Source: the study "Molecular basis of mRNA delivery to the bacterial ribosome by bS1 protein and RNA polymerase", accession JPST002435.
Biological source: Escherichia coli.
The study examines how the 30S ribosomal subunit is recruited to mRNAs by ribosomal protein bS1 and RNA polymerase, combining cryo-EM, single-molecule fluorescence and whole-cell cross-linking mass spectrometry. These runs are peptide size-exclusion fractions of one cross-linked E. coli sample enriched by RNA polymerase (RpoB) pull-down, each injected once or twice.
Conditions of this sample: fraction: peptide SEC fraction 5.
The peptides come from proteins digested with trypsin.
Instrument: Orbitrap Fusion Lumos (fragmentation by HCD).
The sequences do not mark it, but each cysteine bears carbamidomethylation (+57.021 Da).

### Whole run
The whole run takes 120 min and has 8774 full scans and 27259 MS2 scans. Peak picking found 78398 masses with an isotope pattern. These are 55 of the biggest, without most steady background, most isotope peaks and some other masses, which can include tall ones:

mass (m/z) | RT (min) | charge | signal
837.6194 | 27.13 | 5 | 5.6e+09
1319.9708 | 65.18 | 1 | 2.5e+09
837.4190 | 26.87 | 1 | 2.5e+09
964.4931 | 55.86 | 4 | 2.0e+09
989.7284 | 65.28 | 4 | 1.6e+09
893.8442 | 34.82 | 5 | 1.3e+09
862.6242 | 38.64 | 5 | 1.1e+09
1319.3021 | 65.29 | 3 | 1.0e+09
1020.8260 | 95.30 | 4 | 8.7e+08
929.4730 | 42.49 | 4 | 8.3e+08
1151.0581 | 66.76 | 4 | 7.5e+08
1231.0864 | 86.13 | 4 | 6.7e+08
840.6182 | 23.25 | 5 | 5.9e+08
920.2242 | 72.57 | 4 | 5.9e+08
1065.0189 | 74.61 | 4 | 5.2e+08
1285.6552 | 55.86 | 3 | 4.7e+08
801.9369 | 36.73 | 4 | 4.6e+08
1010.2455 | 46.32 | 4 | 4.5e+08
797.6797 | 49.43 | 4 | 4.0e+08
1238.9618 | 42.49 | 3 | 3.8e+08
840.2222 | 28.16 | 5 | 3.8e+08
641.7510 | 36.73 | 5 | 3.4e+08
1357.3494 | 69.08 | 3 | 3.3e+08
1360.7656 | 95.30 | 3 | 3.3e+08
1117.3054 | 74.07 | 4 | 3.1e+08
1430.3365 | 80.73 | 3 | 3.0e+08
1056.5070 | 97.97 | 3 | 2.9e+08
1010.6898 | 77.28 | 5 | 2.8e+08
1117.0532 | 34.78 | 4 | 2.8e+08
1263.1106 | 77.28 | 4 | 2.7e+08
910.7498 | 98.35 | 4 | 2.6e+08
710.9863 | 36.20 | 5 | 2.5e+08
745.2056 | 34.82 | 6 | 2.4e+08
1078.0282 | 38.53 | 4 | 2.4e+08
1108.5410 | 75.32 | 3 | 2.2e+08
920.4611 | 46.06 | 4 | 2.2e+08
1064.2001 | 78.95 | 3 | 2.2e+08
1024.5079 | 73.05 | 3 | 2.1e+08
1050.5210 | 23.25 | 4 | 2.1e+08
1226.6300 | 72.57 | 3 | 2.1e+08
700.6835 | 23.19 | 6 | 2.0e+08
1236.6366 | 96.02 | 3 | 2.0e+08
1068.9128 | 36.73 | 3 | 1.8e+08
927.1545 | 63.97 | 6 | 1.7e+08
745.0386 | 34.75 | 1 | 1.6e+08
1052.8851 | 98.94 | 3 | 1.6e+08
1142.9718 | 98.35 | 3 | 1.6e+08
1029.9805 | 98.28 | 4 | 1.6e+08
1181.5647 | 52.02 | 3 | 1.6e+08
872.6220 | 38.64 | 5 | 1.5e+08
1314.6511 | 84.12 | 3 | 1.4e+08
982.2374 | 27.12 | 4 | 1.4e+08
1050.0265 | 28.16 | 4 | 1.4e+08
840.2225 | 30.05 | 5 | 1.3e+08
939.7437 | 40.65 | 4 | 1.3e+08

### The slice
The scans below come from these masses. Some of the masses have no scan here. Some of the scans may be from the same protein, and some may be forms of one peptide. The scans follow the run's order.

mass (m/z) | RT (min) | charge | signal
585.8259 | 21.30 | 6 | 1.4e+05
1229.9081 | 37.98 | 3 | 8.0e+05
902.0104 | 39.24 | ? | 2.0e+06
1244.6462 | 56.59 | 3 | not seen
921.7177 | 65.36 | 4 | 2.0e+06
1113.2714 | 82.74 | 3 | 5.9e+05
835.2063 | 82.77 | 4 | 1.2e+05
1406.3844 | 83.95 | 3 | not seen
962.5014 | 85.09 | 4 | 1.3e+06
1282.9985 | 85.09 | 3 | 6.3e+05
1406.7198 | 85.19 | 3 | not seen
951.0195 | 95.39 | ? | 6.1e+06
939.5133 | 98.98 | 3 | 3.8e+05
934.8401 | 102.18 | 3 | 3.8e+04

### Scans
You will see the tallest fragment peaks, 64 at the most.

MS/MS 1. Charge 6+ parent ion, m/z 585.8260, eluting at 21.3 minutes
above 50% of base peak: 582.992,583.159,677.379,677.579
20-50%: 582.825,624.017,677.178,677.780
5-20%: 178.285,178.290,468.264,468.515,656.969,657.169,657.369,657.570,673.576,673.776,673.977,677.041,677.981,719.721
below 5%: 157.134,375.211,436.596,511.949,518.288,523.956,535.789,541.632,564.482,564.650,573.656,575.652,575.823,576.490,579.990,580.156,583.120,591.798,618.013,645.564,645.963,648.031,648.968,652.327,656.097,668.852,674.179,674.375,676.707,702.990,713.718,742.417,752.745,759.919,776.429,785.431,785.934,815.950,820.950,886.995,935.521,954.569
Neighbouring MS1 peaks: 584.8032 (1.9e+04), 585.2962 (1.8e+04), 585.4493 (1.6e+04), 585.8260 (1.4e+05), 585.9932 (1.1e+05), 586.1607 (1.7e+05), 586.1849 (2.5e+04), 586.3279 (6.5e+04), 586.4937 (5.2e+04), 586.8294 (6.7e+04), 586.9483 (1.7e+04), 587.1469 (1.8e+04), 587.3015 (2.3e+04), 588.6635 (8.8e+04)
Ions assigned: none
Assignment: unknown

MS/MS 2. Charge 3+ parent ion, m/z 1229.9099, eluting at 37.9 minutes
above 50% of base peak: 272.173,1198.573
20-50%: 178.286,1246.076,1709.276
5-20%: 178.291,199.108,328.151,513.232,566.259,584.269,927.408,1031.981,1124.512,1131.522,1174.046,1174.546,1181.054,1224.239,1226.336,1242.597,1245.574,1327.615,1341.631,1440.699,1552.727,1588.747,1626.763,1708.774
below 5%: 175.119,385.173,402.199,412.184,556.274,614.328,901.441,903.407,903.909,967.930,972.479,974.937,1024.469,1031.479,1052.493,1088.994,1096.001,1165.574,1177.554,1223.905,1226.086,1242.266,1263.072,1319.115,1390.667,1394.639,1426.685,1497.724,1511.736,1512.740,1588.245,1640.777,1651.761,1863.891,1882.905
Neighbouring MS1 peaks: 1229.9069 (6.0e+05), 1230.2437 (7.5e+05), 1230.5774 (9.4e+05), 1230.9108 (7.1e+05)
Ions assigned:
y1 +R 175.119
y2 +P 272.173
y5 +QVD 614.328
y8 +SAE 901.441
y9 +A 972.479
y11 +PE 1198.573
y12 +E 1327.615
y13 +V 1426.685
y14 +A 1497.724
y15 +E 1626.763
y17 +E[Methyl]I 1882.905
y27^2+ 1552.727
y28^2+ +A 1588.245
b2 +TP 199.108
b3 +E 328.151
b4 +G 385.173
b5 +Q 513.232
b6 +A 584.269
b10 1052.493
b11 +I 1165.574
b16^2+ 903.407
b17^2+ +E[Methyl] 974.937
b18^2+ +I 1031.479
b19^2+ +E 1096.001
b20^2+ +A 1131.522
b21^2+ +V 1181.054
b22^2+ +E 1245.574
b31^2+ 1708.774
b6-H2O 566.259
a6 556.274
p-H2O^3+ 1223.905
p-NH3^3+ 1224.239
internal PEGQ 412.184
b16^2+ M+1 903.909
b18^2+ M+1 1031.981
b22^2+ M+1 1246.076
y28^2+ M+1 1588.747
b31^2+ M+1 1709.276
Assignment: TPEGQAPEEIIMDQHEE[Methyl]IEAVEPEASAEQVDPR
Assignment confidence: tentative
Not ruled out: TPEGQAPEEIIMDQHEEIE[Methyl]AVEPEASAEQVDPR (doubtful); TPEGQAPEEIIMDQHEEIEAVE[Methyl]PEASAEQVDPR (doubtful)
Protein: Protein GrpE (grpE, P09372)

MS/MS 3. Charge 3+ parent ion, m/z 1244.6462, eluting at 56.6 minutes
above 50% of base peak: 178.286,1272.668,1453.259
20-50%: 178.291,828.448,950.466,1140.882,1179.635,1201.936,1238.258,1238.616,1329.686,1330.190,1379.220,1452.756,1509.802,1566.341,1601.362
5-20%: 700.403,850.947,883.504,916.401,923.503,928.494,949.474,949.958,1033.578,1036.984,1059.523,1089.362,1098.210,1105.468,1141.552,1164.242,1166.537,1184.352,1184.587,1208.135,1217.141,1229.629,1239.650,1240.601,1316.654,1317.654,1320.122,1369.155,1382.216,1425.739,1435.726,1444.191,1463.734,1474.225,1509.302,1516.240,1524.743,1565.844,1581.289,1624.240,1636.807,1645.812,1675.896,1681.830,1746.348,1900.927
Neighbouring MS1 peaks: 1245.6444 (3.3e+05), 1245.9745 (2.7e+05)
Ions assigned:
y8 883.504
y17 1675.896
y19^2+ +GI 923.503
y24^2+ 1179.635
y26^2+ +GE 1272.668
y27^2+ +N 1329.686
y28^2+ +V 1379.220
y29^2+ +F 1452.756
y30^2+ +I 1509.302
y31^2+ +L 1565.844
y32^2+ +A 1601.362
b9 828.448
b28-NH3^2+ 1316.654
y27^2+ M+1 1330.190
y29^2+ M+1 1453.259
y30^2+ M+1 1509.802
y31^2+ M+1 1566.341
Assignment: GESTGVALIFVNGEGENVIGIHAGANAALSPALVEAQR
Assignment confidence: fairly confident
Not ruled out: none found
Protein: Ribokinase (rbsK, P0A9J7)

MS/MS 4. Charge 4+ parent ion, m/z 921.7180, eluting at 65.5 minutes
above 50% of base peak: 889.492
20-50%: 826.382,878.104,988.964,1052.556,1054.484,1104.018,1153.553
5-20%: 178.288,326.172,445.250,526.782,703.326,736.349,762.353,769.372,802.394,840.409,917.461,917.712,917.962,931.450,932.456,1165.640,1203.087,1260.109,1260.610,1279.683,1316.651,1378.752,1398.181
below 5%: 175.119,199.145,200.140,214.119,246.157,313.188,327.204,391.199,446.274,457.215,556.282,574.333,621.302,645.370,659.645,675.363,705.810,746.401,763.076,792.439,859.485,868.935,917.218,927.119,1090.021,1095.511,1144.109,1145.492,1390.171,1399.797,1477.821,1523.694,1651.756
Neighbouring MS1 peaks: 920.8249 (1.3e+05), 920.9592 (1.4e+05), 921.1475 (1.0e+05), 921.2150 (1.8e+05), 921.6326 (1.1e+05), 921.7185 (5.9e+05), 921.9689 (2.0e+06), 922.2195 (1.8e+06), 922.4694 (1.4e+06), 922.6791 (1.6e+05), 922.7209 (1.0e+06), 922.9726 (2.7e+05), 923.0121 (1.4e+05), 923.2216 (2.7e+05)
Ions assigned:
y1 +R 175.119
y2 +A 246.157
y4 +TV 446.274
y5 +Q 574.333
y6 +A 645.370
y7 +F 792.439
y8 +P 889.492
y8^2+ 445.250
y9 +Y 1052.556
y9^2+ 526.782
y10 +L 1165.640
y11 +N 1279.683
y12 +V 1378.752
y13 +V 1477.821
b4 457.215
b10 1145.492
b12^2+ +HQ 705.810
b13 +I 1523.694
b13^2+ 762.353
b14 +Q 1651.756
b14^2+ 826.382
b16^2+ +PI 931.450
b16^3+ 621.302
b17^2+ +D 988.964
b17^3+ 659.645
b18^2+ +M 1054.484
b18^3+ 703.326
b19^2+ +V 1104.018
b19^3+ 736.349
b20^2+ +V 1153.553
b20^3+ 769.372
b21^2+ +V 1203.087
b21^3+ 802.394
b22^2+ +N 1260.109
b22^3+ 840.409
b23^2+ +L 1316.651
b23^3+ 878.104
b24^2+ +Y 1398.181
b24^3+ 932.456
b19-NH3^2+ 1095.511
p-H2O^4+ 917.218
p-NH3^4+ 917.461
internal VV 199.145
internal VN 214.119
internal VVN 313.188
internal PID 326.172
internal VNL 327.204
internal NLY 391.199
internal PIDMV 556.282
p-NH3^4+ M+1 917.712
p-NH3^4+ M+2 917.962
b22^2+ M+1 1260.610
Assignment: RGQDDAIMEEHQIQPIDMVVVNLYPFAQTVAR
Assignment confidence: confident
Not ruled out: none found
Protein: Bifunctional purine biosynthesis protein PurH (purH, Q8X611)

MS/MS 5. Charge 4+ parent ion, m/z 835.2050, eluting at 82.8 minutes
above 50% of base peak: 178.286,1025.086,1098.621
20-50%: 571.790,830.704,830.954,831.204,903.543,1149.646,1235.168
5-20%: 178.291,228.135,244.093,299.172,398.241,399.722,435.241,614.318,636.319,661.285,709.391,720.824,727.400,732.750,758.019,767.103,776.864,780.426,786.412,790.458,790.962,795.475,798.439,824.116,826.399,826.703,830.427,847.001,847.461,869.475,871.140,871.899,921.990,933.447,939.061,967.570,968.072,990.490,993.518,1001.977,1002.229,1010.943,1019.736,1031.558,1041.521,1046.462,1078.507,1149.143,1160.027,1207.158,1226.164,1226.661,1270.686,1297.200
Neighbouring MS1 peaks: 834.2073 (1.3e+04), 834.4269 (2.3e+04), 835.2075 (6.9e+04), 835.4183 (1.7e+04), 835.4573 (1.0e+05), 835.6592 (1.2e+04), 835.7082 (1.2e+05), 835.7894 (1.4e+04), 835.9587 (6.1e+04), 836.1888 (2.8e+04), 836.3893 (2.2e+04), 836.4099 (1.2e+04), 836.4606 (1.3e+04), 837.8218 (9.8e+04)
Ions assigned:
y7 795.475
y14^2+ 790.458
y15^2+ +I 847.001
y16^2+ +L 903.543
y17^2+ +A 939.061
y18^2+ +G 967.570
y19^2+ +N[Deamidated] 1025.086
y20^2+ +F 1098.621
y20^3+ 732.750
y21^2+ +T 1149.143
y23^2+ +GD 1235.168
y24^2+ +A 1270.686
y24^3+ 847.461
y25^3+ +A 871.140
b2 +VQ 228.135
b3 +A 299.172
b4 +V 398.241
b6 +DT 614.318
b7 +I 727.400
b8 +A 798.439
b9 +A 869.475
b11 +GD 1041.521
y23-H2O^2+ 1226.164
y23-NH3^2+ 1226.661
y25-H2O^2+ 1297.200
b7-H2O 709.391
b8-H2O 780.426
p-H2O^4+ 830.704
p-NH3^4+ 830.954
internal AGD 244.093
y14^2+ M+1 790.962
p-NH3^4+ M+1 831.204
y18^2+ M+1 968.072
y21^2+ M+1 1149.646
Assignment: VQAVDTIAAGDTFN[Deamidated]GALITALLEEKPLPEAIR
Assignment confidence: confident
Not ruled out: none found
Protein: Ribokinase (rbsK, P0A9J7)

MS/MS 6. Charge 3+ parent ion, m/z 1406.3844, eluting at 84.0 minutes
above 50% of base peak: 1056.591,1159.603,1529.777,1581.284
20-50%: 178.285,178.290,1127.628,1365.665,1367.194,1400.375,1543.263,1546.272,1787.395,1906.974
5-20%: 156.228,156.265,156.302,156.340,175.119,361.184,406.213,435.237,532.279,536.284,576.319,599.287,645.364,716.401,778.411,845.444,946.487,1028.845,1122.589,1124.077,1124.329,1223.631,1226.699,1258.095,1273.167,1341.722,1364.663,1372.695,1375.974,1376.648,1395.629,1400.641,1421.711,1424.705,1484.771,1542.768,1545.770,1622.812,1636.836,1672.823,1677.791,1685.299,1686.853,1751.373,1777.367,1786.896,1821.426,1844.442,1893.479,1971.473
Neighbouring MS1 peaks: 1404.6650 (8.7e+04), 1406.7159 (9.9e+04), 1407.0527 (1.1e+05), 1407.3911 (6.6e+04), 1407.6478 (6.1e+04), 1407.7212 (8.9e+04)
Ions assigned:
y3 +MQK 406.213
y5 +GI 576.319
y10 1056.591
y11 +A 1127.628
y12 +V 1226.699
y13 +D 1341.722
y16 +ESD 1672.823
y26^2+ 1367.194
y27^2+ +D 1424.705
y29^2+ +PL 1529.777
y32^2+ +TNV 1686.853
y33^2+ +E 1751.373
y34^2+ +A 1786.896
b5 532.279
b6 +I 645.364
b7 +A 716.401
b8 +E 845.444
b9 +T 946.487
b11 +NV 1159.603
b14 +PLD 1484.771
b21^2+ 1122.589
b23^2+ +AM 1223.631
b24^2+ +V 1273.167
b29^2+ 1545.770
b30^2+ +A 1581.284
b35^2+ 1821.426
b26-NH3^2+ 1372.695
p-H2O^3+ 1400.375
b29^2+ M+1 1546.272
y34^2+ M+1 1787.395
Assignment: FGVEVIAETNVPLDPNVHQAIAMVESDDVAPGNVLGIMQK
Assignment confidence: fairly confident
Not ruled out: none found
Protein: Protein GrpE (grpE, P09372)

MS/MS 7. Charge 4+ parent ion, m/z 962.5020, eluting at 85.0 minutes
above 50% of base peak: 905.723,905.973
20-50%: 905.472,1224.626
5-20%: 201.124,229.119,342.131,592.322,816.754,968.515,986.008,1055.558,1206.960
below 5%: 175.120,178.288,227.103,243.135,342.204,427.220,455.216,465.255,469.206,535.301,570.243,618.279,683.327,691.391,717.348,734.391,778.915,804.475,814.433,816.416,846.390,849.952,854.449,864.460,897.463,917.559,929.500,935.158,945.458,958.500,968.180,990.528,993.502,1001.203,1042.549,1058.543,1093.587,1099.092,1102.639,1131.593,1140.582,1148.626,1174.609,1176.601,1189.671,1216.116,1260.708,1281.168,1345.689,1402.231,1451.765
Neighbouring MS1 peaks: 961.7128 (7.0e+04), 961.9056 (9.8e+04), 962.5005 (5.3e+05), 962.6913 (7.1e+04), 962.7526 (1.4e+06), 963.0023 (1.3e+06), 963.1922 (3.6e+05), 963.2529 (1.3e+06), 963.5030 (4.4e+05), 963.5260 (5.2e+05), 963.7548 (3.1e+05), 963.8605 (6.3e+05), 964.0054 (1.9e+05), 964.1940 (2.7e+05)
Ions assigned:
y1 +R 175.120
y8 864.460
y9 +E 993.502
y17^2+ 990.528
y20^2+ +NAD 1140.582
y22^2+ +PA 1224.626
y22^3+ 816.754
y23^2+ +I 1281.168
y23^3+ 854.449
y24^2+ +E 1345.689
y24^3+ 897.463
y25^2+ +I 1402.231
y25^3+ 935.158
y26^2+ +V 1451.765
y26^3+ 968.180
y27^3+ +V 1001.203
y28^3+ +Y 1055.558
y30^3+ +DI 1131.593
y31^3+ +E 1174.609
y32^3+ +P 1206.960
y32^4+ 905.472
b2 +DL 229.119
b4 +PE 455.216
b5 +D 570.243
b6 +I 683.327
b7 +Y 846.390
b8 +V 945.458
y22-NH3^2+ 1216.116
b21-NH3^2+ 1176.601
a2 201.124
a4 427.220
internal PED 342.131
internal VIE 342.204
internal PANAD 469.206
internal PEDIY 618.279
internal PEDIYV 717.348
y32^4+ M+1 905.723
y32^4+ M+2 905.973
y26^3+ M+1 968.515
Assignment: DLPEDIYVVIEIPANADPIKYEIDKESGALFVDR
Assignment confidence: fairly confident
Not ruled out: none found
Protein: Inorganic pyrophosphatase (ppa, P0A7B0)

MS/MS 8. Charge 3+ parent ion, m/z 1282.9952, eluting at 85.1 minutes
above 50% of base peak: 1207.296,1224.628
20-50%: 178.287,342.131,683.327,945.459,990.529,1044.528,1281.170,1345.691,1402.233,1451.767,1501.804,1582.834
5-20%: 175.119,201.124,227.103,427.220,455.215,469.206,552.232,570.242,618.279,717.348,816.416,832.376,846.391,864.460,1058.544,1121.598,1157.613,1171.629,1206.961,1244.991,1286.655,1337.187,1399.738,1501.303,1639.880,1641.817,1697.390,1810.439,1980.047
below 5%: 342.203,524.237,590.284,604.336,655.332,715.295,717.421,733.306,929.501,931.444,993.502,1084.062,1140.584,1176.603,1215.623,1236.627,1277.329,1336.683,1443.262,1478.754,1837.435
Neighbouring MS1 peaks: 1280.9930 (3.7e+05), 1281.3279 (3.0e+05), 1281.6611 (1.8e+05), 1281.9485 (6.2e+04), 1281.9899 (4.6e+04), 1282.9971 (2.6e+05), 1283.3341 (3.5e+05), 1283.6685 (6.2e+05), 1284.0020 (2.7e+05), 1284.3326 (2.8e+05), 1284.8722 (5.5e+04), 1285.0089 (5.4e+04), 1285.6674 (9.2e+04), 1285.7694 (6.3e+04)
The same neutral mass as scan 7, in a different charge state and at about the same time. Shared peaks include that scan's y17^2+, y20^2+, y22^2+, y23^2+, y24^2+, y25^2+, y26^2+ and y32^3+.
Ions assigned:
y1 +R 175.119
y8 864.460
y9 +E 993.502
y10 +K 1121.598
y11 +D 1236.627
y13 +EI 1478.754
y14 +Y 1641.817
y17 +PIK 1980.047
y17^2+ 990.529
y20^2+ +NAD 1140.584
y22^2+ +PA 1224.628
y23^2+ +I 1281.170
y24^2+ +E 1345.691
y25^2+ +I 1402.233
y26^2+ +V 1451.767
y27^2+ +V 1501.303
y28^2+ +Y 1582.834
y32^3+ 1206.961
b4 455.215
b5 +D 570.242
b6 +I 683.327
b7 +Y 846.391
b8 +V 945.459
b9 +V 1044.528
b10 +I 1157.613
b11 +E 1286.655
b12 +I 1399.738
y22-H2O^2+ 1215.623
y24-H2O^2+ 1336.683
y24-NH3^2+ 1337.187
y26-NH3^2+ 1443.262
b5-H2O 552.232
b21-NH3^2+ 1176.603
a2 201.124
a4 427.220
a6 655.332
p-NH3^3+ 1277.329
internal PE 227.103
internal PED 342.131
internal VIE 342.203
internal PANAD 469.206
internal PEDIY 618.279
internal PEDIYV 717.348
y32^3+ M+1 1207.296
y27^2+ M+1 1501.804
Assignment: DLPEDIYVVIEIPANADPIKYEIDKESGALFVDR
Assignment confidence: confident
Not ruled out: none found
Protein: Inorganic pyrophosphatase (ppa, P0A7B0)

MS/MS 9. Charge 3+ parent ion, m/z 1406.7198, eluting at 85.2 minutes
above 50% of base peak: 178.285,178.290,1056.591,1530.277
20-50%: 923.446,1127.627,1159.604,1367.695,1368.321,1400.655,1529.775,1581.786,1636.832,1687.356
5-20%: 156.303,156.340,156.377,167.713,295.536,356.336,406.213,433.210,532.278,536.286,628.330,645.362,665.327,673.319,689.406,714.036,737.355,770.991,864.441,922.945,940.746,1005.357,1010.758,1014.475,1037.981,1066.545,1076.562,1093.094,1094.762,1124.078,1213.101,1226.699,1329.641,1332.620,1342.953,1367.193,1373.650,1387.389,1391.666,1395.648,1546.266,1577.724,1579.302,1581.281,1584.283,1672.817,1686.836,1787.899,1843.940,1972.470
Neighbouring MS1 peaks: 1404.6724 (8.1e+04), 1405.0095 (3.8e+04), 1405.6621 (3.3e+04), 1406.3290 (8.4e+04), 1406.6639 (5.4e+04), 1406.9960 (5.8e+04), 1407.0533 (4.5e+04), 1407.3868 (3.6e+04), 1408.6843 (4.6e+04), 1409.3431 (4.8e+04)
Relative to scan 6, the neutral mass is about 1.01 Da heavier. Recurring here: that scan's b5, b6, b11, y3, y10, y11, y12 and y16. Moved by the same mass, divided by the ion's charge: scan 6's b29^2+ to 1546.266, y26^2+ to 1367.695, y29^2+ to 1530.277, y32^2+ to 1687.356.
Ions assigned:
y3 +MQK 406.213
y6 +LGI 689.406
y10 1056.591
y11 +A 1127.627
y12 +V 1226.699
y16 1672.817
y26^2+ 1367.695
y29^2+ +PLD 1530.277
y31^2+ +NV 1636.832
y32^2+ +T 1687.356
y35^2+ +IAE 1843.940
b4 433.210
b5 +V 532.278
b6 +I 645.362
b11 1159.604
b20^2+ 1066.545
b29^2+ 1546.266
b38^2+ 1972.470
b25-NH3^2+ 1329.641
Assignment: FGVEVIAETNVPLDPN[Deamidated]VHQAIAMVESDDVAPGNVLGIMQK
Assignment confidence: tentative
Not ruled out: FGVEVIAETNVPLDPNVHQ[Deamidated]AIAMVESDDVAPGNVLGIMQK (doubtful)
Protein: Protein GrpE (grpE, P09372), if the peptide is right

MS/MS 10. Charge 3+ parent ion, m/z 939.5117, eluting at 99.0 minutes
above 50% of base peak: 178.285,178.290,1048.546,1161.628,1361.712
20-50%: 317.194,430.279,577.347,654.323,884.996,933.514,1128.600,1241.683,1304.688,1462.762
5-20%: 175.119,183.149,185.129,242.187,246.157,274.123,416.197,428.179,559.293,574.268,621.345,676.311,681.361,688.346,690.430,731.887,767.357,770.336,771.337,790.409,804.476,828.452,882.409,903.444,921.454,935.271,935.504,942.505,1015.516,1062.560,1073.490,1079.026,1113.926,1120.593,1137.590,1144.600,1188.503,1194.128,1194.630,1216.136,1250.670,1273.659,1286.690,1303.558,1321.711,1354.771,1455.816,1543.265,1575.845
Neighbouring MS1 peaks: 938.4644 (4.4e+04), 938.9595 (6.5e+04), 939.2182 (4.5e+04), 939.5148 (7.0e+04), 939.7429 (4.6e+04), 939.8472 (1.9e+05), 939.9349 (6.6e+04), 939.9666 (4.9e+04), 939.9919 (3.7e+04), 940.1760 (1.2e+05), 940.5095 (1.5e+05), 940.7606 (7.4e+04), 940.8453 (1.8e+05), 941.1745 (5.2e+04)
Ions assigned:
y1 +R 175.119
y2 +A 246.157
y3 +A 317.194
y4 +L 430.279
y5 +F 577.347
y6 +L 690.430
y7 +N 804.476
y8 +E 933.514
y9 +D 1048.546
y10 +L 1161.628
y11 +E[Methyl] 1304.688
y12 +G 1361.712
y12^2+ 681.361
y13 +T 1462.762
y13^2+ 731.887
y14 +I 1575.845
b2 +LK 242.187
b5 +DMA 559.293
b9 1015.516
b10 +L 1128.600
b11 +I 1241.683
b11^2+ 621.345
b12 +I 1354.771
b13 +T 1455.816
b15^2+ +GE[Methyl] 828.452
b16^2+ +L 884.996
b17^2+ +D 942.505
b20^2+ +ENL 1120.593
b21^2+ +F 1194.128
b22^2+ +L 1250.670
b24^2+ +AA 1321.711
y10-NH3 1144.600
internal AL 185.129
b21^2+ M+1 1194.630
Assignment: LKDMALEDVLIITGE[Methyl]LDENLFLAAR
Assignment confidence: fairly confident
Not ruled out: none found
Protein: Large ribosomal subunit protein uL4 (rplD, P60725)

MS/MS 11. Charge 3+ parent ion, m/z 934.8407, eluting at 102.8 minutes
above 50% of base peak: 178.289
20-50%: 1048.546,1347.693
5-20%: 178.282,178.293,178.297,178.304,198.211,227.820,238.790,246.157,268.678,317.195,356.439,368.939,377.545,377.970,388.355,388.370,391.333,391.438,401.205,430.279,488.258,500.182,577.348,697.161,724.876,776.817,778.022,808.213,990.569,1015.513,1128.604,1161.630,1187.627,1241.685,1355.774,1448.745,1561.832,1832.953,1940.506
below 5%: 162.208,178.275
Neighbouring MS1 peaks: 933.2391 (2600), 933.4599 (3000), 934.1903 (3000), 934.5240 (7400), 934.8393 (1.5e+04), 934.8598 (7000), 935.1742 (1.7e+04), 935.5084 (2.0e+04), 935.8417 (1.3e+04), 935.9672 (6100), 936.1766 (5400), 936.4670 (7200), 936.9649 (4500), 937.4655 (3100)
Compared with scan 10, this peptide measures about 14.01 Da lighter. Recurring here: that scan's b10, b11, y2, y3, y4, y5, y9 and y10. Moved by the same mass, divided by the ion's charge: scan 10's y12 to 1347.693, y13 to 1448.745, y13^2+ to 724.876, y14 to 1561.832.
Ions assigned:
y2 +AR 246.157
y3 +A 317.195
y4 +L 430.279
y5 +F 577.348
y9 1048.546
y10 +L 1161.630
y12 +GE 1347.693
y13 +T 1448.745
y13^2+ 724.876
y14 +I 1561.832
b4 488.258
b9 1015.513
b10 +L 1128.604
b11 +I 1241.685
internal ITGE 401.205
Assignment: LKDMALEDVLIITGELDENLFLAAR
Assignment confidence: confident
Not ruled out: none found
Protein: Large ribosomal subunit protein uL4 (rplD, P60725)

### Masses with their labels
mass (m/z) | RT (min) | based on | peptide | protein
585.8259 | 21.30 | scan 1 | not assigned | -
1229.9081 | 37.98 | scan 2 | TPEGQAPEEIIMDQHEE[Methyl]IEAVEPEASAEQVDPR (site uncertain) | grpE
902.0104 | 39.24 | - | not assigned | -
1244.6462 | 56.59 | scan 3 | GESTGVALIFVNGEGENVIGIHAGANAALSPALVEAQR | rbsK
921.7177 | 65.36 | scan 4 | RGQDDAIMEEHQIQPIDMVVVNLYPFAQTVAR | purH
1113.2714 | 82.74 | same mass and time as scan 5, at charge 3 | VQAVDTIAAGDTFN[Deamidated]GALITALLEEKPLPEAIR | rbsK
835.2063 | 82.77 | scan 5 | VQAVDTIAAGDTFN[Deamidated]GALITALLEEKPLPEAIR | rbsK
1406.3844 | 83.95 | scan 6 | FGVEVIAETNVPLDPNVHQAIAMVESDDVAPGNVLGIMQK | grpE
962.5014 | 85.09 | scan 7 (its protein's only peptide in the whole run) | DLPEDIYVVIEIPANADPIKYEIDKESGALFVDR | ppa (rests on one peptide)
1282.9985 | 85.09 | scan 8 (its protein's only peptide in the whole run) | DLPEDIYVVIEIPANADPIKYEIDKESGALFVDR | ppa (rests on one peptide)
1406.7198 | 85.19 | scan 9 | FGVEVIAETNVPLDPN[Deamidated]VHQAIAMVESDDVAPGNVLGIMQK (uncertain) | grpE, if the peptide is right
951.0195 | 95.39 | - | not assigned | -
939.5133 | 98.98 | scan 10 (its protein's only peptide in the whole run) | LKDMALEDVLIITGE[Methyl]LDENLFLAAR | rplD (rests on one peptide)
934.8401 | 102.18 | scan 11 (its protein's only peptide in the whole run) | LKDMALEDVLIITGELDENLFLAAR | rplD (rests on one peptide)

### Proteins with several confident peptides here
- Scans 2 and 6: 2 peptides of Protein GrpE (grpE, P09372). These scans cover residues 8-40 and 137-176 of its 197 residues. Scan 9 may belong here too.
- Scans 3 and 5: 2 peptides of Ribokinase (rbsK, P0A9J7). These scans cover residues 92-129 and 245-276 of its 309 residues.